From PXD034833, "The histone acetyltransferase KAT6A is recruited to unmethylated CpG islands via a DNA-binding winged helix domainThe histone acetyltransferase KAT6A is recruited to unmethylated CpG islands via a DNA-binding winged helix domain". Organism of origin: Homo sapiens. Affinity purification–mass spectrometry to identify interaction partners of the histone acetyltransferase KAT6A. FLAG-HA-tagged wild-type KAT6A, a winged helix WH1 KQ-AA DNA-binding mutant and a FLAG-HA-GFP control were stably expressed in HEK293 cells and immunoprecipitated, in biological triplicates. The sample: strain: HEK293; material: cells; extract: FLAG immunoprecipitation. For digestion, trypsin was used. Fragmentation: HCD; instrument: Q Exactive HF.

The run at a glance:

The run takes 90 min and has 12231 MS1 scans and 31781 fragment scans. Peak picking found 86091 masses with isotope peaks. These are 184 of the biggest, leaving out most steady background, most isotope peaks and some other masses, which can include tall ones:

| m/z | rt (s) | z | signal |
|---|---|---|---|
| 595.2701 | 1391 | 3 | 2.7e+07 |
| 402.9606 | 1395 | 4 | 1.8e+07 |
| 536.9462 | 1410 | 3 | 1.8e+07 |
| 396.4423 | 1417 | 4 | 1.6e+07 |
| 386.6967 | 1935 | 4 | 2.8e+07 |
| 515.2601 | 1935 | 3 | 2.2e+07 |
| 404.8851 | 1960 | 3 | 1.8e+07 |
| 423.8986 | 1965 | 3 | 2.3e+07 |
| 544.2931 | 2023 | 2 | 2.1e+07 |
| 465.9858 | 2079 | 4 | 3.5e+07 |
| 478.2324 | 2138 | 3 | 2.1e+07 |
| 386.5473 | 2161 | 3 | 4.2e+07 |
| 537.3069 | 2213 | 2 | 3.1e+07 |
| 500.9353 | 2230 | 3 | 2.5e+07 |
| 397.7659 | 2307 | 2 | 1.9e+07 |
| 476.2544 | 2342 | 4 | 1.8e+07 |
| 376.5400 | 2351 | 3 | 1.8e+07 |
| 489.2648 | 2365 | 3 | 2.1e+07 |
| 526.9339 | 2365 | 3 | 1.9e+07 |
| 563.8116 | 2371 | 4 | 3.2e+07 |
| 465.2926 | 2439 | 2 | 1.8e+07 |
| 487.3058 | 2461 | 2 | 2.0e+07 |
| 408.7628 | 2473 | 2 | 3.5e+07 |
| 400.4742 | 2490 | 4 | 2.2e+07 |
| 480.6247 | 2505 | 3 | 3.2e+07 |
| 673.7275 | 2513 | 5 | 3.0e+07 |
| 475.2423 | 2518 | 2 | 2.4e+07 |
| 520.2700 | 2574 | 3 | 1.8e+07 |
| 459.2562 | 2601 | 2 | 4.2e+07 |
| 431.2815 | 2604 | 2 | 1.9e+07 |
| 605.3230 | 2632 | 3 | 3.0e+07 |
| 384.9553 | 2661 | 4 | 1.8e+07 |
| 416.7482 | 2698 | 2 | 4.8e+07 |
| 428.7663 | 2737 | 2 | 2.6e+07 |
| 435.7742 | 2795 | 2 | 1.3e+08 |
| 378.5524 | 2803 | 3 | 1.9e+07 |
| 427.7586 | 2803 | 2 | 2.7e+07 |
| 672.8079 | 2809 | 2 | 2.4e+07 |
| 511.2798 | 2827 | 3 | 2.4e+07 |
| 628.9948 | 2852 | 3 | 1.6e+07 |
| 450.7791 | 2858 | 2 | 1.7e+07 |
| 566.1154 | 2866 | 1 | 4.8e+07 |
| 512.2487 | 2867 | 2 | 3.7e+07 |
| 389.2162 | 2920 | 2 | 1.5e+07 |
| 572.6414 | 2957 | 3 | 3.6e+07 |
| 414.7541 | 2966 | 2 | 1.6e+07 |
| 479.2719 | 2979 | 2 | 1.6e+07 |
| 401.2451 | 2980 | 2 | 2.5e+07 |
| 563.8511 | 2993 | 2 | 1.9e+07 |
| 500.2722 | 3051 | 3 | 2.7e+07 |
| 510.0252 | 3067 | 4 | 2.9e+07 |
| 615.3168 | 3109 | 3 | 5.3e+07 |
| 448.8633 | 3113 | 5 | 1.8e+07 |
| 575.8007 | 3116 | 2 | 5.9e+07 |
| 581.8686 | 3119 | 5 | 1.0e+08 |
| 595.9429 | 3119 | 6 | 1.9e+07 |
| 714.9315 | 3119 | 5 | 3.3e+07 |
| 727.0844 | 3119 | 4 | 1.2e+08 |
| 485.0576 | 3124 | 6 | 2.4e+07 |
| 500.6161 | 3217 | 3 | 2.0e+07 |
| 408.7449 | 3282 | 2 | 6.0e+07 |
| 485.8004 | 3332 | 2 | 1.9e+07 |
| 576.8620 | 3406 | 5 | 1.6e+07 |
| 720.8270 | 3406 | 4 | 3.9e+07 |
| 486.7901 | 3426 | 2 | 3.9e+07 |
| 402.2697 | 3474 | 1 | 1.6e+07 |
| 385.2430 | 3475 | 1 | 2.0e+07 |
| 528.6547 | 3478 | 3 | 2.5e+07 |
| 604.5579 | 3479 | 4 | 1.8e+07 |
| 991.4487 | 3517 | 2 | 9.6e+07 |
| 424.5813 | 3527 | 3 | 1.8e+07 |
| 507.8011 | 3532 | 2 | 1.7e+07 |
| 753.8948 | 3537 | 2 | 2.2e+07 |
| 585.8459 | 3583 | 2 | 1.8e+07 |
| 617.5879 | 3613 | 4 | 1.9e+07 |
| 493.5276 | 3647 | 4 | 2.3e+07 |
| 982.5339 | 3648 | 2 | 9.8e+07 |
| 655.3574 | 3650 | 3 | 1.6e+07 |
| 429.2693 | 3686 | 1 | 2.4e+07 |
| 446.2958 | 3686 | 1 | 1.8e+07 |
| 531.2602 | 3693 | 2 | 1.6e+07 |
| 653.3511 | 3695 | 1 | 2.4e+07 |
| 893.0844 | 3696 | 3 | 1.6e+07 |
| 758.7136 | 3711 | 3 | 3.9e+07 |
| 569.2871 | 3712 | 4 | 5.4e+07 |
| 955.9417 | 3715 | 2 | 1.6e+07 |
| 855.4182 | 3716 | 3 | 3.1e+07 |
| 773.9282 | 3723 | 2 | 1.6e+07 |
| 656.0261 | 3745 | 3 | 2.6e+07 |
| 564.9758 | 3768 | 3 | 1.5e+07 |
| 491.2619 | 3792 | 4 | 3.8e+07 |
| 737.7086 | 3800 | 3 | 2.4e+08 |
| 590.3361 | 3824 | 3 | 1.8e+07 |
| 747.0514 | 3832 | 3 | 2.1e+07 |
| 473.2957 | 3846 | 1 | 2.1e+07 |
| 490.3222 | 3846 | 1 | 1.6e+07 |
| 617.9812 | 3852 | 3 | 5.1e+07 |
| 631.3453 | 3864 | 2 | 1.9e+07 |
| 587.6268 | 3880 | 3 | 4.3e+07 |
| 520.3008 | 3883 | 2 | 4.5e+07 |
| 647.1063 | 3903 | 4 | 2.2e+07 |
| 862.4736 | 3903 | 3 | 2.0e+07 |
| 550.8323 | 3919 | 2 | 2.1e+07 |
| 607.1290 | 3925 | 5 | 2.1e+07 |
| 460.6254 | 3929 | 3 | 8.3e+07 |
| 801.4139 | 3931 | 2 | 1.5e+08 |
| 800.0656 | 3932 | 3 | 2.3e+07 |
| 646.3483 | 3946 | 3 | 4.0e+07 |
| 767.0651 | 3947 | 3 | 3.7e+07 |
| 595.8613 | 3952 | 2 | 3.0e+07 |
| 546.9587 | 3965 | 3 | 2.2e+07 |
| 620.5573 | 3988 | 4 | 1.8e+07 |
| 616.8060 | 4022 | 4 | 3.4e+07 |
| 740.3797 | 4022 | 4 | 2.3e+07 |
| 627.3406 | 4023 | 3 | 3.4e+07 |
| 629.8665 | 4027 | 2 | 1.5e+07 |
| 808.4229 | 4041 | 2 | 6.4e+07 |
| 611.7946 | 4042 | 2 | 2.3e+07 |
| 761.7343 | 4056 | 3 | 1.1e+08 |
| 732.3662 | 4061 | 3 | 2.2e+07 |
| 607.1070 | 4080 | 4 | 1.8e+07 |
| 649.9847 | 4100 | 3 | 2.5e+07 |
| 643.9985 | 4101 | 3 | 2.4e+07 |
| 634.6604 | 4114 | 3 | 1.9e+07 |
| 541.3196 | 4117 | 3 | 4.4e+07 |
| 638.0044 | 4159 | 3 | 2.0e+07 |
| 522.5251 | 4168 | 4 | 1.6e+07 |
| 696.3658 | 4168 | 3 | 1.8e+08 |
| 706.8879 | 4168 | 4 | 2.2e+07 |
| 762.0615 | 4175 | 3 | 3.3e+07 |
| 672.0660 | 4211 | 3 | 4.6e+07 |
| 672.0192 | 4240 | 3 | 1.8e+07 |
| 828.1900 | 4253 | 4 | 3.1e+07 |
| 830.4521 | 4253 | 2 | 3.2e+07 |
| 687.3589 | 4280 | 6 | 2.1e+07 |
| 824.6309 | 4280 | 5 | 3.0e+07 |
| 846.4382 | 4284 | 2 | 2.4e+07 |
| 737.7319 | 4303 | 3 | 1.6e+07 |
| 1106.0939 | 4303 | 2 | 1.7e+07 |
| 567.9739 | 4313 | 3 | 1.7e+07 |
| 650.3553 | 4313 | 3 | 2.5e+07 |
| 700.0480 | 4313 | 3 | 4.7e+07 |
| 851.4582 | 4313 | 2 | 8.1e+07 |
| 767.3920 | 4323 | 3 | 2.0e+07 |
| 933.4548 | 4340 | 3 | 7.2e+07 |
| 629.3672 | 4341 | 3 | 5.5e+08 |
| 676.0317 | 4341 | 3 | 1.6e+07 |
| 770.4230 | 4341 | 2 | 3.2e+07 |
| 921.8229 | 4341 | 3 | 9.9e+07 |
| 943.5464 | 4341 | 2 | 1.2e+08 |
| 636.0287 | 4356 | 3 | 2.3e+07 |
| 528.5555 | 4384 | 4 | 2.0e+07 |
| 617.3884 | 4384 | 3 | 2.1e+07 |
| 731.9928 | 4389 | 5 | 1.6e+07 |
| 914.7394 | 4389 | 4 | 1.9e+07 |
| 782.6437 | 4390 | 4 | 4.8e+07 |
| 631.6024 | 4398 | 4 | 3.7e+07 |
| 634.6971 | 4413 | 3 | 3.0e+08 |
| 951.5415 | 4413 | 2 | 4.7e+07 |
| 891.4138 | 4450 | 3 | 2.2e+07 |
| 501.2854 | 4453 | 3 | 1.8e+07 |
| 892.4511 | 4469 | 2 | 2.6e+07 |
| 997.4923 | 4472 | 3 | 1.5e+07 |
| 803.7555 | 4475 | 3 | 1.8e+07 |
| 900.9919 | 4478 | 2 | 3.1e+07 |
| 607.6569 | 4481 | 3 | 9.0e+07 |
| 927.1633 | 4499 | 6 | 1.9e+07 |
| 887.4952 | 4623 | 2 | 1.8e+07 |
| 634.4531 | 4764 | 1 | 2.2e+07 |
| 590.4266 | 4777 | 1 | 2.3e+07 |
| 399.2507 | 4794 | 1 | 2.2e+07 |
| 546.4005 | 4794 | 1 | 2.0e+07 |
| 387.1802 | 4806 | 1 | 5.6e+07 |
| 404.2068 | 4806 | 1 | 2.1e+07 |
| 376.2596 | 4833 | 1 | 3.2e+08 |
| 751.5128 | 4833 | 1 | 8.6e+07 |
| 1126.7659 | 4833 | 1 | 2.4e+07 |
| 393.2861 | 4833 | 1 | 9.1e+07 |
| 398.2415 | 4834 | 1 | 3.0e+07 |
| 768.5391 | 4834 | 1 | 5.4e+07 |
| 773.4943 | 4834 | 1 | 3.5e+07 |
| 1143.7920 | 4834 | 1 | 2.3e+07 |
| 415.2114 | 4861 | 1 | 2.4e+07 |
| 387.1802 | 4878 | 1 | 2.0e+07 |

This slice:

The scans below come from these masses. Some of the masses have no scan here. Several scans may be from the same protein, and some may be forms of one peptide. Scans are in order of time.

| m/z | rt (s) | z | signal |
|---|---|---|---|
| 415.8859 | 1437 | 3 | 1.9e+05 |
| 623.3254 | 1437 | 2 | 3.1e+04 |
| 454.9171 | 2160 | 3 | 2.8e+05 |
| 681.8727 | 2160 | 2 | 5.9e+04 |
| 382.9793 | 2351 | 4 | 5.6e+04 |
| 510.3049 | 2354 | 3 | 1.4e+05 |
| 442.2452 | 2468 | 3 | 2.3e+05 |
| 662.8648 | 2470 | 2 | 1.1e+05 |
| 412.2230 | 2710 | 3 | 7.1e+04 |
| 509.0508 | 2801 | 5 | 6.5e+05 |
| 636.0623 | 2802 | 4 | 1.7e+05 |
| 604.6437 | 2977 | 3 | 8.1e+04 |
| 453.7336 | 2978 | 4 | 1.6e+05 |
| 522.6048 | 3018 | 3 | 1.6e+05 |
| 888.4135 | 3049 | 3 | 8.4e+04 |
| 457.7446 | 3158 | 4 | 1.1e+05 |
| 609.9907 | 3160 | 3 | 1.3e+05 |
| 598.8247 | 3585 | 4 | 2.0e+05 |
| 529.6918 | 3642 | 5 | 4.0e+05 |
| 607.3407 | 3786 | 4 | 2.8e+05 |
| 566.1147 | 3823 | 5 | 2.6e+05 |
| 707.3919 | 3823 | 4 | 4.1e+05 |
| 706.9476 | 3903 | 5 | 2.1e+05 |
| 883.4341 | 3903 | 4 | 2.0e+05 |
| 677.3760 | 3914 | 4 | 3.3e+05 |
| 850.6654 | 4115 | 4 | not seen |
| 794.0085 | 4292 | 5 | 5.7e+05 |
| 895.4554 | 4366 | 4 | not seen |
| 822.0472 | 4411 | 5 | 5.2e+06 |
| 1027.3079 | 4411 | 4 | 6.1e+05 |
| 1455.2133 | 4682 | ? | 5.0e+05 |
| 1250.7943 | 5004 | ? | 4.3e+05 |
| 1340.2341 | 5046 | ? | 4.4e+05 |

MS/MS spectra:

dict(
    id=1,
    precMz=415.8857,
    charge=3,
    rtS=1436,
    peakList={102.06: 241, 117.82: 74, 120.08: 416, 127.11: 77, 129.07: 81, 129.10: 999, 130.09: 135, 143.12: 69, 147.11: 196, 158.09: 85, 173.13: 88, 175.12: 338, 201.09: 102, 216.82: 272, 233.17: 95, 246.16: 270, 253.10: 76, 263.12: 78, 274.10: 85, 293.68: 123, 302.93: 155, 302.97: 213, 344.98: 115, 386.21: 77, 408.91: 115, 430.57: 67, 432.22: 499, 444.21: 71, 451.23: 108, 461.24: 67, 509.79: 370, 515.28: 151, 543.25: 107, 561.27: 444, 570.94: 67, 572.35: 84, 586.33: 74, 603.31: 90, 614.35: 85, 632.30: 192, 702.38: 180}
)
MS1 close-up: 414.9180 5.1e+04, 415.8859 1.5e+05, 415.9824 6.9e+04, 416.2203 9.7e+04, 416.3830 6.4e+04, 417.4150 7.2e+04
Possible sequences:
1. IKSGEVAEGEAR [99%]
Protein: E3 SUMO-protein ligase CBX4 (CBX4, O00257)
Fragment ions:
175.12  y1
246.16  y2
432.22  y4
561.27  y5
632.30  y6
515.28  b5
614.35  b6
158.09  y1-NH3
543.25  y5-H2O
274.10  internal-SGE
102.06  immonium E

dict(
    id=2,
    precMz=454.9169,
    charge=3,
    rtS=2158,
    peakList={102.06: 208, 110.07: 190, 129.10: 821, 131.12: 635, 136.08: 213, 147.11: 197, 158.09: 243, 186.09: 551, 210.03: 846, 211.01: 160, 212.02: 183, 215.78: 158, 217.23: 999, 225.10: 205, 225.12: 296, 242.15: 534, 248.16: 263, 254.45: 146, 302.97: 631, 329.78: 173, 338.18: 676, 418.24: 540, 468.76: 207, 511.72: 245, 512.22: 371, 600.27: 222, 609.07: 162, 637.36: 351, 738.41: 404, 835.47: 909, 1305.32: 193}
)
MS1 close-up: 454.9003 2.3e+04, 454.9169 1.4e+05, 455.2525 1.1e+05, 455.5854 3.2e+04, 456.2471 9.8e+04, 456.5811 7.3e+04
Possible sequences:
1. LQNATPTNFKTK [99%]
Protein: Testis-expressed protein 10 (TEX10, Q9NXF1)
Fragment ions:
147.11  y1
248.16  y2
637.36  y5
738.41  y6
835.47  y7
418.24  y7^2
468.76  y8^2
242.15  b2
129.10  y1-H2O
225.12  b2-NH3
338.18  b3-H2O

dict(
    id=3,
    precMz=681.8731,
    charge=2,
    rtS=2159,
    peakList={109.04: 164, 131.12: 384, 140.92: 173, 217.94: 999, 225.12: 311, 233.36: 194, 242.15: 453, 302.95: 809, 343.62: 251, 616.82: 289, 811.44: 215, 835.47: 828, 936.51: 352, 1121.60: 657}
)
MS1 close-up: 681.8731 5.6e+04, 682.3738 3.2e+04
Possible sequences:
1. LQNATPTNFKTK [90%]
Protein: Testis-expressed protein 10 (TEX10, Q9NXF1)
Fragment ions:
835.47  y7
936.51  y8
1121.60  y10
242.15  b2
616.82  y11-NH3^2
225.12  b2-NH3

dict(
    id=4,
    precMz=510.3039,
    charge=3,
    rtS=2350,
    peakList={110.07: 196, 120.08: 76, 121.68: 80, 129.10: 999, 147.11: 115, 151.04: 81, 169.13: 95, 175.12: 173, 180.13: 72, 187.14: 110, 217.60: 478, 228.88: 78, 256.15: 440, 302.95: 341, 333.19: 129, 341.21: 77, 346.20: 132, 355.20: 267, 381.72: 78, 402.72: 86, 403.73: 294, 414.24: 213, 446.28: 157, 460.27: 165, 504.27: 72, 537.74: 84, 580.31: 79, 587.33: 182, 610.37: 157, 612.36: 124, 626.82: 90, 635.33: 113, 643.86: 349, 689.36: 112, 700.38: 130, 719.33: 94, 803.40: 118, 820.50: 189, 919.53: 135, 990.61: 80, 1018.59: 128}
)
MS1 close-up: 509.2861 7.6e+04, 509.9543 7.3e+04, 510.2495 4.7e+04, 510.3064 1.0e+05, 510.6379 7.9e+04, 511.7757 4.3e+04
Possible sequences:
1. RKETPPPLVPPAAR [90%]
Protein: Methylosome protein WDR77 (WDR77, Q9BQA1)
Fragment ions:
175.12  y1
256.15  y5^2
610.37  y6
820.50  y8
414.24  b3
355.20  b6^2
403.73  b7^2
919.53  b8
460.27  b8^2
1018.59  b9
346.20  b6-H2O^2
990.61  a9

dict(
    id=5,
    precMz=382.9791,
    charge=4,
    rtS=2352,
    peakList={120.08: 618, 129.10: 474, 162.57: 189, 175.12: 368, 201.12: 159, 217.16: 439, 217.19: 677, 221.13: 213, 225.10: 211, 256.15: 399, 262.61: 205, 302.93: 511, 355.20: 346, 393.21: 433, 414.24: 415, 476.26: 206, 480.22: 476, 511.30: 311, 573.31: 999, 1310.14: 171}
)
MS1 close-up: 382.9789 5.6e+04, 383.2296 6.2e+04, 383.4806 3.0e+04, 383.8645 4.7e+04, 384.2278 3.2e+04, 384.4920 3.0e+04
Same neutral mass as scan 4, in a different charge state and at about the same time. The peaks in common include scan 4's b3, b6^2, y1 and y5^2.
Possible sequences:
1. RKETPPPLVPPAAR [90%]
Protein: Methylosome protein WDR77 (WDR77, Q9BQA1)
Fragment ions:
175.12  y1
511.30  y5
256.15  y5^2
414.24  b3
355.20  b6^2
393.21  internal-TPPP

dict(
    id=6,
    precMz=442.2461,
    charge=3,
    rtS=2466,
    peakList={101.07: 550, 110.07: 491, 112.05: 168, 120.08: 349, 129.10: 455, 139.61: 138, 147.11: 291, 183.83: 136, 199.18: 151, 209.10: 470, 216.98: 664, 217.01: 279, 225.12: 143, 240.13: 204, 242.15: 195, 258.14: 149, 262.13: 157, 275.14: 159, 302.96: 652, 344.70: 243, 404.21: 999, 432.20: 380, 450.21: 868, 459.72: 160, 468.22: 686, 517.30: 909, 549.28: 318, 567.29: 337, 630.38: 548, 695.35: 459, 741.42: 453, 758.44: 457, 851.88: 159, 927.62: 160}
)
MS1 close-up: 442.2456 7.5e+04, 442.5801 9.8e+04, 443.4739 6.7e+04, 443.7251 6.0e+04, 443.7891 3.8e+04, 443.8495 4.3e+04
Possible sequences:
1. HAASTVQILGAEK [99%]
Protein: Nucleolar protein 58 (NOP58, Q9Y2X3)
Fragment ions:
147.11  y1
404.21  y4
517.30  y5
630.38  y6
758.44  y7
209.10  b2
468.22  b5
567.29  b6
695.35  b7
129.10  y1-H2O
258.14  y2-H2O
741.42  y7-NH3
262.13  b3-H2O
450.21  b5-H2O
549.28  b6-H2O
275.14  b6-H2O^2
242.15  internal-QI
101.07  immonium Q
110.07  immonium H

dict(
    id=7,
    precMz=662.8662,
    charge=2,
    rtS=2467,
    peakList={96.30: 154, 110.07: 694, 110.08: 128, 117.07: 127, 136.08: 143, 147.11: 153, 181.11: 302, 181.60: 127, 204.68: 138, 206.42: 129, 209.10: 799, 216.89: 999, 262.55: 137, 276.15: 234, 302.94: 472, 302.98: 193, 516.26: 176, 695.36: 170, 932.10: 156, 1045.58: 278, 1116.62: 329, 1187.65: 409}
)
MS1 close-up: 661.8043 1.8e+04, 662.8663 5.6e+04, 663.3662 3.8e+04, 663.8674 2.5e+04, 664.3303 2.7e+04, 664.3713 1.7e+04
Same neutral mass as scan 6, at another charge and at about the same time. Shared peaks include scan 6's b2, b7 and y1.
Possible sequences:
1. HAASTVQILGAEK [99%]
Protein: Nucleolar protein 58 (NOP58, Q9Y2X3)
Fragment ions:
147.11  y1
276.15  y2
1045.58  y10
1116.62  y11
1187.65  y12
209.10  b2
695.36  b7
181.11  a2
110.07  immonium H

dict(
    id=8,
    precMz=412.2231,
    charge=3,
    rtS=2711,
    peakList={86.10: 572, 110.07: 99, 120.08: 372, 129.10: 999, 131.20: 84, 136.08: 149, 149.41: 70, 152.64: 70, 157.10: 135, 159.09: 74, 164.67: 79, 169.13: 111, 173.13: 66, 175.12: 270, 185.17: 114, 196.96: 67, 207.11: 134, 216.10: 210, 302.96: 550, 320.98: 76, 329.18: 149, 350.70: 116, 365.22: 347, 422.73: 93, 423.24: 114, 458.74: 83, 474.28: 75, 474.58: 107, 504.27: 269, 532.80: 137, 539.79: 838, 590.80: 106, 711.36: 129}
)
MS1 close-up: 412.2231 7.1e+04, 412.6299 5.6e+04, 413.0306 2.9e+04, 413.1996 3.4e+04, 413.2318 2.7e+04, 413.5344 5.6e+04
Possible sequences:
1. GVAYDLGRVER [99%]
Protein: Calcineurin-binding protein cabin-1 (CABIN1, Q9Y6J0)
Fragment ions:
175.12  y1
365.22  y6^2
422.73  y7^2
504.27  y8^2
539.79  y9^2
157.10  b2
129.10  a2
86.10  immonium L/I
136.08  immonium Y

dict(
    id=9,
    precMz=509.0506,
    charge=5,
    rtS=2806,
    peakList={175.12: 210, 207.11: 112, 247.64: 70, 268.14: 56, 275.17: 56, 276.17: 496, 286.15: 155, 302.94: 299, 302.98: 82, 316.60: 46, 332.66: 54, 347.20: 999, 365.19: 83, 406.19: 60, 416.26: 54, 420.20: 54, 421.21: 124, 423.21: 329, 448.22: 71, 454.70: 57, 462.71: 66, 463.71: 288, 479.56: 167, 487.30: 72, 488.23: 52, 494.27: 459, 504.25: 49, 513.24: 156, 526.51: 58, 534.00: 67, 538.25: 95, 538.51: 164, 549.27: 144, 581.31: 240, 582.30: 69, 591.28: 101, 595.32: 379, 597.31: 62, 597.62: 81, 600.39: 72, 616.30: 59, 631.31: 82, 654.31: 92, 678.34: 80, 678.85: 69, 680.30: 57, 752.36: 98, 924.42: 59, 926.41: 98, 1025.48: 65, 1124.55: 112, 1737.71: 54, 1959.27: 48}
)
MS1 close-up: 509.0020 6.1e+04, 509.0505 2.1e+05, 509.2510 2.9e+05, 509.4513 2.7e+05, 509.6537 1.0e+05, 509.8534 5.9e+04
Possible sequences:
1. ERHPGSFDVVHVKDAN(deam)GNSFATR [90%]
Protein: Small ribosomal subunit protein eS4, X isoform (RPS4X, P62701) (or a close relative)
Fragment ions:
175.12  y1
276.17  y2
347.20  y3
494.27  y4
247.64  y4^2
581.31  y5
752.36  y7
591.28  y11^2
286.15  b2
423.21  b3
332.66  b6^2
926.41  b8
463.71  b8^2
1025.48  b9
513.24  b9^2
1124.55  b10
631.31  b11^2
421.21  b11^3
616.30  b17^3
654.31  b18^3
268.14  b2-H2O
406.19  b3-NH3
454.70  b8-H2O^2

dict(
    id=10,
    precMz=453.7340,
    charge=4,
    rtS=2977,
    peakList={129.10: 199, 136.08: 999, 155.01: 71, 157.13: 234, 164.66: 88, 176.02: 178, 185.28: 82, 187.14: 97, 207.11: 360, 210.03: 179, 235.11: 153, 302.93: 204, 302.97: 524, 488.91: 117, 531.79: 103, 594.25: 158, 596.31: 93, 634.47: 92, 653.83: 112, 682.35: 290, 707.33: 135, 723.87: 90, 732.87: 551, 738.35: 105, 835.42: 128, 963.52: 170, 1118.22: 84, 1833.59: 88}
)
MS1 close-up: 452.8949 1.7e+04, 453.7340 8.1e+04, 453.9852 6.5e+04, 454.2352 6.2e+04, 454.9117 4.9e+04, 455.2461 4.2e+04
Possible sequences:
1. YALTGDEVKKIC(cam)MQR [99%]
Protein: Small ribosomal subunit protein eS4, X isoform (RPS4X, P62701) (or a close relative)
Fragment ions:
594.25  y4
707.33  y5
835.42  y6
963.52  y7
531.79  y8^2
596.31  y9^2
653.83  y10^2
682.35  y11^2
732.87  y12^2
488.91  y12^3
235.11  b2
723.87  y12-H2O^2
207.11  a2
136.08  immonium Y

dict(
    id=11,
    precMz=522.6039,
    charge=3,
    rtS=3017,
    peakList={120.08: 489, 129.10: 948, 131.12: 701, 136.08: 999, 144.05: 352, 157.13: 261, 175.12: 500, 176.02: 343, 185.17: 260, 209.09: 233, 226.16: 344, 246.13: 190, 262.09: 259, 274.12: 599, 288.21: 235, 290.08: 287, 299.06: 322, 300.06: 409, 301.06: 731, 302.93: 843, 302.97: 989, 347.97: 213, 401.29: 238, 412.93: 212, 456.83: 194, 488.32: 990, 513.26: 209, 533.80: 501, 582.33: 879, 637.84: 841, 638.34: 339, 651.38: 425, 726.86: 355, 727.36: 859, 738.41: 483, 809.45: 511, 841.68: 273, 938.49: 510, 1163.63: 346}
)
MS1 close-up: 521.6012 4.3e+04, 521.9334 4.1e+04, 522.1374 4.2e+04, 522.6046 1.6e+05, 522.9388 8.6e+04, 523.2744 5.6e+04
Possible sequences:
1. LC(cam)EPKEASYSLIR [99%]
Protein: Heterochromatin protein 1-binding protein 3 (HP1BP3, Q5SSJ5)
Fragment ions:
175.12  y1
288.21  y2
401.29  y3
488.32  y4
651.38  y5
738.41  y6
809.45  y7
938.49  y8
533.80  y9^2
1163.63  y10
582.33  y10^2
726.86  y12^2
274.12  b2
637.84  y11-H2O^2
638.34  y11-NH3^2
246.13  a2
226.16  internal-PK
262.09  internal-C(cam)E-CO
290.08  internal-C(cam)E
513.26  internal-PKEAS
136.08  immonium Y

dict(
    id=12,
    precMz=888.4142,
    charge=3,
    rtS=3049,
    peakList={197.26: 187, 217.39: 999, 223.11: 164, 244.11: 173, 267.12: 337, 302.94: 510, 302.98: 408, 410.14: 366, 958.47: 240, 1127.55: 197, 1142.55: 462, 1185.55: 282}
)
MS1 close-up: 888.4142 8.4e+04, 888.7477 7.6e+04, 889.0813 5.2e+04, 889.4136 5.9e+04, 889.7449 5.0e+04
Possible sequences:
1. MYDLQYQGGHKEAPSPTC(cam)PDLGAK [60%]
2. another sequence or form [40%]
Protein: E3 SUMO-protein ligase CBX4 (CBX4, O00257), if the peptide is right
Fragment ions:
958.47  y9
1142.55  y11
1127.55  y21^2
410.14  b3
267.12  a2

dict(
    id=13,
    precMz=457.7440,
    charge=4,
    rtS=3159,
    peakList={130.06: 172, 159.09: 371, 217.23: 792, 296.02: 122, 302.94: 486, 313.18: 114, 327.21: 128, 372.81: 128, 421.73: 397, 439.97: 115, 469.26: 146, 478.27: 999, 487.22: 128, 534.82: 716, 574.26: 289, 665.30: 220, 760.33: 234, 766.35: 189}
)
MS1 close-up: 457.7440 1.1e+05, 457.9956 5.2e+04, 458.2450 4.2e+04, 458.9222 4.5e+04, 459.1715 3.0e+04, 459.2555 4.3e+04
Possible sequences:
1. DRSQSWILSVNPNRR [90%]
Protein: Testis-expressed protein 10 (TEX10, Q9NXF1)
Fragment ions:
421.73  y7^2
478.27  y8^2
534.82  y9^2
487.22  b4
574.26  b5
760.33  b6
159.09  immonium W

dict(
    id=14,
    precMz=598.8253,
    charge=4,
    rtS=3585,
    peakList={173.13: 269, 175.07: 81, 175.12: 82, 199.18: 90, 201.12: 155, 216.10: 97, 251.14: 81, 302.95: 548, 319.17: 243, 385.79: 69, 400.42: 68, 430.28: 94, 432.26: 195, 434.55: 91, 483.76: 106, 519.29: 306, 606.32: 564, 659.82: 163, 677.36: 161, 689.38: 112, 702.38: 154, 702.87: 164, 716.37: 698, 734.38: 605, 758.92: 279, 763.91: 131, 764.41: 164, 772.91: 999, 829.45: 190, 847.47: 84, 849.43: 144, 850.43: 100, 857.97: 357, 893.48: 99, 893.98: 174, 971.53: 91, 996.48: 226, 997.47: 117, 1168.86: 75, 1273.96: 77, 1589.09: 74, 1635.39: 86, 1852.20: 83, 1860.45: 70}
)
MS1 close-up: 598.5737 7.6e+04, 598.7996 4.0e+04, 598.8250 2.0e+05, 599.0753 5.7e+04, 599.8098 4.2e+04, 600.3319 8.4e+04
Possible sequences:
1. QLEAARYRSDGALLLGASSLSGR with an M+1 precursor [99%]
Protein: Methylosome protein WDR77 (WDR77, Q9BQA1)
Fragment ions:
175.12  y1
319.17  y3
432.26  y4
519.29  y5
606.32  y6
677.36  y7
734.38  y8
847.47  y9
702.38  y15^2
659.82  b12^2
716.37  b13^2
772.91  b14^2
829.45  b15^2
857.97  b16^2
893.48  b17^2
251.14  y5-H2O^2
763.91  b14-H2O^2
764.41  b14-NH3^2
173.13  internal-SL-CO
175.07  internal-SS
201.12  internal-SL
216.10  internal-GAS
702.87  y15^2 M+1
893.98  b17^2 M+1

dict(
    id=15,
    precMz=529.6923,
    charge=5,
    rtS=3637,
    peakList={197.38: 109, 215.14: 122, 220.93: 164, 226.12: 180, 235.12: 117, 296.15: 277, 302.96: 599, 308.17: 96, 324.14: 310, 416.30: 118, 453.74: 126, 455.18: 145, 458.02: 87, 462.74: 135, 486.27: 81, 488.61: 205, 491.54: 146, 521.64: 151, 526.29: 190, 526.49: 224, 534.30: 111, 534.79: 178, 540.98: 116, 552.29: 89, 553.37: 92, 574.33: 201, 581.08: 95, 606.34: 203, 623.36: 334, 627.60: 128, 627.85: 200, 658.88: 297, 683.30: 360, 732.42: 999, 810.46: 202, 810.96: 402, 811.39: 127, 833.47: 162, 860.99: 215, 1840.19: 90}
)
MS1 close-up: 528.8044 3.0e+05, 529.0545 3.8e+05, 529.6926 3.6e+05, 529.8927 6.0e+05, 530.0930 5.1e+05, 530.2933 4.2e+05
Possible sequences:
1. HWMLDKLTGVFAPRPSTGPHKLR [99%]
Protein: Small ribosomal subunit protein eS4, X isoform (RPS4X, P62701) (or a close relative)
Fragment ions:
416.30  y3
553.37  y4
623.36  y11^2
658.88  y12^2
732.42  y13^2
488.61  y13^3
521.64  y14^3
810.46  y15^2
860.99  y16^2
574.33  y16^3
324.14  b2
455.18  b3
683.30  b5
811.39  b6
462.74  b7^2
453.74  b7-H2O^2
296.15  a2
526.29  precursor-NH3^5
215.14  internal-LT
235.12  internal-PH
526.49  precursor-NH3^5 M+1

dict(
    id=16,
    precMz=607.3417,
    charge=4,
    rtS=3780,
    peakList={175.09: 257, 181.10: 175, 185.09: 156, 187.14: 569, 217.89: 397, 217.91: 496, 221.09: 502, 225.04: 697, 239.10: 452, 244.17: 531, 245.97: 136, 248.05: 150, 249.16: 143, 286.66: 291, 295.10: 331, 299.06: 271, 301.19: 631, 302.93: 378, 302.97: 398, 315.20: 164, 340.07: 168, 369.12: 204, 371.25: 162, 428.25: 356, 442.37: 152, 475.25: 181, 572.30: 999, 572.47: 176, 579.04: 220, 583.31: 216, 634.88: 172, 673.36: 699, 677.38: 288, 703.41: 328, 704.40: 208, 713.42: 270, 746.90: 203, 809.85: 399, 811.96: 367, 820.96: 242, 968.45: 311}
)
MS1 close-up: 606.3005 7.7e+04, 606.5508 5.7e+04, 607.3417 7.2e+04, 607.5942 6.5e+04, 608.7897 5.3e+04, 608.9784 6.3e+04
Possible sequences:
1. TLLDRVKLESPTVSTLTPSSPGK [90%]
Protein: Pyrroline-5-carboxylate reductase 2 (PYCR2, Q96C36)
Fragment ions:
301.19  y3
475.25  y5
572.30  y6
286.66  y6^2
673.36  y7
677.38  b12^2
820.96  b15^2
811.96  b15-H2O^2
187.14  a2

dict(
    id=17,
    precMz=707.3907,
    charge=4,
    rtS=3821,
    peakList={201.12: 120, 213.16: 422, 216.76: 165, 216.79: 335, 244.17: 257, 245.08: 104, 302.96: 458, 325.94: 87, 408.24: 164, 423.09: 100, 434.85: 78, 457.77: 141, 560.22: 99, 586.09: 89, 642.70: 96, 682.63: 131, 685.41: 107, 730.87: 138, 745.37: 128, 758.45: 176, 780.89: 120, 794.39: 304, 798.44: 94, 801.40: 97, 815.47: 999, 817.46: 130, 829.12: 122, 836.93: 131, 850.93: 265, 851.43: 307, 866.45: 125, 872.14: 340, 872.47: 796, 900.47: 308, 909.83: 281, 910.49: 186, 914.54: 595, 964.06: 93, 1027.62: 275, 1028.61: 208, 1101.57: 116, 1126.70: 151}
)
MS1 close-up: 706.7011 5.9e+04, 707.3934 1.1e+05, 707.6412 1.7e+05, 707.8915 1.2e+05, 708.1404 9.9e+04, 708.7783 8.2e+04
Possible sequences:
1. VLEDSDLKKSDIDEIVLVGGSTRIPK [90%]
Protein: Endoplasmic reticulum chaperone BiP (HSPA5, P11021)
Fragment ions:
244.17  y2
758.45  y7
815.47  y8
408.24  y8^2
914.54  y9
457.77  y9^2
1027.62  y10
1126.70  y11
829.12  y23^3
872.14  y24^3
909.83  y25^3
213.16  b2
900.47  b8
794.39  b14^2
850.93  b15^2
798.44  y8-NH3
872.47  a8
245.08  internal-ED
851.43  b15^2 M+1

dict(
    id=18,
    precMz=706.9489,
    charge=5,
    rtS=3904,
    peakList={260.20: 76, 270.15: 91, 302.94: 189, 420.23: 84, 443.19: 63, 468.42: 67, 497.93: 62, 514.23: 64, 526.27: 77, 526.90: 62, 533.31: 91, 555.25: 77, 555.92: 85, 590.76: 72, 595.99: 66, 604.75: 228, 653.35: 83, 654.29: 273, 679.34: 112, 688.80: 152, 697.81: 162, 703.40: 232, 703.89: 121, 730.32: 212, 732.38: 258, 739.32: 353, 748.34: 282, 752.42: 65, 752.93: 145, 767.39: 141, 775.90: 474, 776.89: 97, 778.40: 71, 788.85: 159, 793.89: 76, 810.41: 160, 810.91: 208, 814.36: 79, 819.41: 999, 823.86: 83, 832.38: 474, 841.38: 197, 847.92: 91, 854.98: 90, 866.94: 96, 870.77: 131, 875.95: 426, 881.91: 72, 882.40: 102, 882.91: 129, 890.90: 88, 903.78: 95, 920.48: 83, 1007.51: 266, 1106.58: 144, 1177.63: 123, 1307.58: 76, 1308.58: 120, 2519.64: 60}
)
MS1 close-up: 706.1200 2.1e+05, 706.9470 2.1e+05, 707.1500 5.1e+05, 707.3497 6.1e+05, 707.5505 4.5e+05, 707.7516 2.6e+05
Possible sequences:
1. FC(cam)KYEHDDIVSTVSVLSSGTQAVSGSKDIC(cam)IK [99%]
Protein: Methylosome protein WDR77 (WDR77, Q9BQA1)
Fragment ions:
260.20  y2
420.23  y3
533.31  y4
920.48  y8
1007.51  y9
1106.58  y10
1177.63  y11
653.35  y12^2
732.38  y14^2
775.90  y15^2
819.41  y16^2
875.95  y17^2
604.75  b9^2
1307.58  b10
654.29  b10^2
697.81  b11^2
748.34  b12^2
841.38  b14^2
890.90  b15^2
767.39  y15-NH3^2
810.41  y16-H2O^2
810.91  y16-NH3^2
866.94  y17-H2O^2
688.80  b11-H2O^2
739.32  b12-H2O^2
788.85  b13-H2O^2
832.38  b14-H2O^2
881.91  b15-H2O^2
882.40  b15-NH3^2
882.91  b15-NH3^2 M+1
1308.58  b10 M+1

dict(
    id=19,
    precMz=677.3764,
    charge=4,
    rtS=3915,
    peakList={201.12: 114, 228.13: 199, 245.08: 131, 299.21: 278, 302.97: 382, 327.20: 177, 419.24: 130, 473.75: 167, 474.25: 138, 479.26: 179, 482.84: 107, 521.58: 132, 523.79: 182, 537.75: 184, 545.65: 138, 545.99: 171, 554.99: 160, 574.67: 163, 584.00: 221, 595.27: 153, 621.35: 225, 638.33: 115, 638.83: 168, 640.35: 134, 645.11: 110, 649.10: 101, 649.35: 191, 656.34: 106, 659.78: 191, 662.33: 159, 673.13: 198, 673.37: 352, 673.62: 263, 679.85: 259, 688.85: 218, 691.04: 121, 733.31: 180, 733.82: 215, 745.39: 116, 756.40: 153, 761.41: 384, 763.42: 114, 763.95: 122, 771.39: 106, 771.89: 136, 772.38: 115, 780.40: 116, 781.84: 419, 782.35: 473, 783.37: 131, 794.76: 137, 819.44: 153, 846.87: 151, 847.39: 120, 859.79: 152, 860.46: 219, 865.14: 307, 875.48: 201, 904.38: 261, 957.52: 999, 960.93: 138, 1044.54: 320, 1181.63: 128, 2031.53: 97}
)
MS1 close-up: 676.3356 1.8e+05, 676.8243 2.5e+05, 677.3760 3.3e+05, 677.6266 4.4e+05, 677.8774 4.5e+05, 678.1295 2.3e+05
Possible sequences:
1. LGGVIKEKLNLSC(cam)IHSPVVNELMR [99%]
Protein: Nucleolar protein 58 (NOP58, Q9Y2X3)
Fragment ions:
419.24  y3
662.33  y5
761.41  y6
860.46  y7
957.52  y8
479.26  y8^2
1044.54  y9
1181.63  y10
771.39  y13^2
756.40  y19^3
865.14  y23^3
649.10  y23^4
228.13  b3
327.20  b4
554.99  b15^3
875.48  b16^2
584.00  b16^3
763.42  b21^3
638.83  y11-H2O^2
299.21  a4
673.13  precursor-NH3^4
649.35  y23^4 M+1
673.37  precursor-NH3^4 M+1
673.62  precursor-NH3^4 M+2
771.89  y13^2 M+1

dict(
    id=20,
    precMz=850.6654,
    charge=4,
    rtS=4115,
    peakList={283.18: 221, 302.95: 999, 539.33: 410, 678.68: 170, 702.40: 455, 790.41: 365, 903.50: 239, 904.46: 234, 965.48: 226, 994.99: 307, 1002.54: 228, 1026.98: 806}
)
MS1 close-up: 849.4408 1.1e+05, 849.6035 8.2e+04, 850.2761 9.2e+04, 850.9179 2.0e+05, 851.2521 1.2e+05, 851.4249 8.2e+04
Possible sequences:
1. FLKSGDAAIVDMVPGKPM(ox)C(cam)VESFSDYPPLGR [55%]
2. another sequence or form [45%]
Protein: Elongation factor 1-alpha 1 (EEF1A1, P68104) (or a close relative), if the peptide is right
Fragment ions:
539.33  y5
702.40  y6
904.46  y8
1026.98  y18^2
790.41  b8
903.50  b9
1002.54  b10
283.18  internal-PGK

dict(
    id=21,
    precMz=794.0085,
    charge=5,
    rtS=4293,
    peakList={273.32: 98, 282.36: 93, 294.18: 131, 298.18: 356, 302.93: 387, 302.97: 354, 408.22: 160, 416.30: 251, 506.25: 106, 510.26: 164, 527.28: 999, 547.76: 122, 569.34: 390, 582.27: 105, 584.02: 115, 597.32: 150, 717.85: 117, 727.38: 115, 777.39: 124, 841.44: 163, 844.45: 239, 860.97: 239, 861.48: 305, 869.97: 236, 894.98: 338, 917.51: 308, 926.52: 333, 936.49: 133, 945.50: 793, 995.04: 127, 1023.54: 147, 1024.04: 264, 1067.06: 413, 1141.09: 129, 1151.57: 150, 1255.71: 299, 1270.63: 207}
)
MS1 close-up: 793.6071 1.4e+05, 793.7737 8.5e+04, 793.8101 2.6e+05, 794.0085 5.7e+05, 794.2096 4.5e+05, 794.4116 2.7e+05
Possible sequences: unidentified

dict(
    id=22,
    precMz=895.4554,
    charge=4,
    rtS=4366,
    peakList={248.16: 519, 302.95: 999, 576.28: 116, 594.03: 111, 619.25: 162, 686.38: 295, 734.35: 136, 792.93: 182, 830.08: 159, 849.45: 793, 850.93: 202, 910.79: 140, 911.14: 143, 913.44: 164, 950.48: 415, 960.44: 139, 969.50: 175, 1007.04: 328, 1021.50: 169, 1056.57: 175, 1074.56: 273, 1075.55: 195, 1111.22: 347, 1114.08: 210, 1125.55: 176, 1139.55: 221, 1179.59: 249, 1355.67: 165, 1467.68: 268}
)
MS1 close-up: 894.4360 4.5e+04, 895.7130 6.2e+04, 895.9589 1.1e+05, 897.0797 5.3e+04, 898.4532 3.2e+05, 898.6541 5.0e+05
Possible sequences:
1. VRTDITYPAGFMDVISIDKTGENFRLIYDTK [90%]
Protein: Small ribosomal subunit protein eS4, X isoform (RPS4X, P62701)
Fragment ions:
248.16  y2
1355.67  y11
792.93  y13^2
950.48  y16^2
1007.04  y17^2
1056.57  y18^2
1114.08  y19^2
1179.59  y20^2
910.79  y24^3
686.38  b6
849.45  b7
1074.56  b10
1467.68  b13
734.35  b13^2
1111.22  b29^3
619.25  internal-PAGFMD

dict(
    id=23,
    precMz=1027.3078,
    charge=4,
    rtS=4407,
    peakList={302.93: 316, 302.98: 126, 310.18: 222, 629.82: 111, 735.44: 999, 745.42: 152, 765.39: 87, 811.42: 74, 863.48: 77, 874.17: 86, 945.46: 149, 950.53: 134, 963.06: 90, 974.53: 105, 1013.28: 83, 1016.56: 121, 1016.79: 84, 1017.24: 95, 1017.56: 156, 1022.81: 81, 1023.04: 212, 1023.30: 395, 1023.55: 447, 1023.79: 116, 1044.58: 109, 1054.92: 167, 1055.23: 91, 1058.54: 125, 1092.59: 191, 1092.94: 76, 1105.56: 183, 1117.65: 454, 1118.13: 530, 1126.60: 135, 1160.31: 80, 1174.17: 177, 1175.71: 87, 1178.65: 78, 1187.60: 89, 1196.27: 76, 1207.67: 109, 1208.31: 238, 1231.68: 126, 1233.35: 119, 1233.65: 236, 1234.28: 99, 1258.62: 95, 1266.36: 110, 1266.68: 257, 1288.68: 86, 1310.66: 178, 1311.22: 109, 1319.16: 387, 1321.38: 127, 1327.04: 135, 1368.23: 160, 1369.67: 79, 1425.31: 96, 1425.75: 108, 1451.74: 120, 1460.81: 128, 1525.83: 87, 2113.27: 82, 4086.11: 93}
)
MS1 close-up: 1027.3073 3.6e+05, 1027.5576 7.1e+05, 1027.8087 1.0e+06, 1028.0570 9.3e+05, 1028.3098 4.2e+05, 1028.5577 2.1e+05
Possible sequences:
1. KDGNASGTTLLEALDC(cam)ILPPTRPTDKPLRLPLQDVYK [90%]
Protein: Elongation factor 1-alpha 1 (EEF1A1, P68104) (or a close relative)
Fragment ions:
310.18  y2
735.44  y12^2
1117.65  y19^2
745.42  y19^3
1174.17  y20^2
874.17  y22^3
1368.23  y23^2
1178.65  y31^3
1207.67  y32^3
945.46  b10
1058.54  b11
1187.60  b12
1258.62  b13
629.82  b13^2
1319.16  b25^2
1044.58  b29^3
1266.36  b35^3
1310.66  b25-NH3^2
1022.81  precursor-H2O^4
1023.04  precursor-NH3^4
1023.30  precursor-NH3^4 M+1
1023.55  precursor-NH3^4 M+2

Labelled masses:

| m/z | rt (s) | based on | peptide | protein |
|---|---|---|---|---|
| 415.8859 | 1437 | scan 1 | IKSGEVAEGEAR | CBX4 |
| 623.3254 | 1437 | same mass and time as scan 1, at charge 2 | IKSGEVAEGEAR | CBX4 |
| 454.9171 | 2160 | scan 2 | LQNATPTNFKTK | TEX10 |
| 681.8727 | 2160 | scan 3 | LQNATPTNFKTK | TEX10 |
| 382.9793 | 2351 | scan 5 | RKETPPPLVPPAAR | WDR77 |
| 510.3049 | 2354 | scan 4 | RKETPPPLVPPAAR | WDR77 |
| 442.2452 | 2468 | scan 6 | HAASTVQILGAEK | NOP58 |
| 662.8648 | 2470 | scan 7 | HAASTVQILGAEK | NOP58 |
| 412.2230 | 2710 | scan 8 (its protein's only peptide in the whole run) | GVAYDLGRVER | CABIN1 (rests on one peptide) |
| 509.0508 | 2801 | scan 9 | ERHPGSFDVVHVKDAN(deam)GNSFATR | RPS4X (or a close relative) |
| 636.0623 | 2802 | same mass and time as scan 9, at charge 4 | ERHPGSFDVVHVKDAN(deam)GNSFATR | RPS4X (or a close relative) |
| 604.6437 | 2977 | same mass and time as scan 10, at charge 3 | YALTGDEVKKIC(cam)MQR | RPS4X (or a close relative) |
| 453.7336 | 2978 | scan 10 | YALTGDEVKKIC(cam)MQR | RPS4X (or a close relative) |
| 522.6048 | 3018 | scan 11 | LC(cam)EPKEASYSLIR | HP1BP3 |
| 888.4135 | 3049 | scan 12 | MYDLQYQGGHKEAPSPTC(cam)PDLGAK (uncertain) | CBX4, if the peptide is right |
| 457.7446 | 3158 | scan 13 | DRSQSWILSVNPNRR | TEX10 |
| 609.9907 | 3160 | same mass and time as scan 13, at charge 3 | DRSQSWILSVNPNRR | TEX10 |
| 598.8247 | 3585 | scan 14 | QLEAARYRSDGALLLGASSLSGR with an M+1 precursor | WDR77 |
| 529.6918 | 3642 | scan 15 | HWMLDKLTGVFAPRPSTGPHKLR | RPS4X (or a close relative) |
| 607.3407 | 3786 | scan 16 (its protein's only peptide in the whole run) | TLLDRVKLESPTVSTLTPSSPGK | PYCR2 (rests on one peptide) |
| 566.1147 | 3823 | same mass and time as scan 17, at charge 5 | VLEDSDLKKSDIDEIVLVGGSTRIPK | HSPA5 |
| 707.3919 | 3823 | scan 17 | VLEDSDLKKSDIDEIVLVGGSTRIPK | HSPA5 |
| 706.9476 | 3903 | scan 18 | FC(cam)KYEHDDIVSTVSVLSSGTQAVSGSKDIC(cam)IK | WDR77 |
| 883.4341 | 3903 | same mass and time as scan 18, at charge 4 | FC(cam)KYEHDDIVSTVSVLSSGTQAVSGSKDIC(cam)IK | WDR77 |
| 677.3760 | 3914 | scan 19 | LGGVIKEKLNLSC(cam)IHSPVVNELMR | NOP58 |
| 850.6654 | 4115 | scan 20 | FLKSGDAAIVDMVPGKPM(ox)C(cam)VESFSDYPPLGR (uncertain) | EEF1A1 (or a close relative), if the peptide is right |
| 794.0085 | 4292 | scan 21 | not assigned | - |
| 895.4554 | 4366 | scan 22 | VRTDITYPAGFMDVISIDKTGENFRLIYDTK | RPS4X |
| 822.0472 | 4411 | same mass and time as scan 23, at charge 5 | KDGNASGTTLLEALDC(cam)ILPPTRPTDKPLRLPLQDVYK | EEF1A1 (or a close relative) |
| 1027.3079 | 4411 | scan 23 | KDGNASGTTLLEALDC(cam)ILPPTRPTDKPLRLPLQDVYK | EEF1A1 (or a close relative) |
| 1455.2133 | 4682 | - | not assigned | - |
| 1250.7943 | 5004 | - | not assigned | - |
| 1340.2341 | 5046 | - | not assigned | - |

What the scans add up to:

- Scans 2, 3 and 13: 2 peptides of Testis-expressed protein 10 (TEX10, Q9NXF1). These scans cover residues 25-36 and 203-217 of its 929 residues.
- Scans 4, 5, 14 and 18: 3 peptides of Methylosome protein WDR77 (WDR77, Q9BQA1). These scans cover residues 2-15, 30-52 and 119-150 of its 342 residues.
- Scans 6, 7 and 19: 2 peptides of Nucleolar protein 58 (NOP58, Q9Y2X3). These scans cover residues 94-117 and 311-323 of its 529 residues.
- Scans 9, 10, 15 and 22: 4 peptides of Small ribosomal subunit protein eS4, X isoform (RPS4X, P62701). These scans cover residues 17-39, 54-68, 76-106 and 199-221 of its 263 residues. 3 of the peptides could also come from a close relative.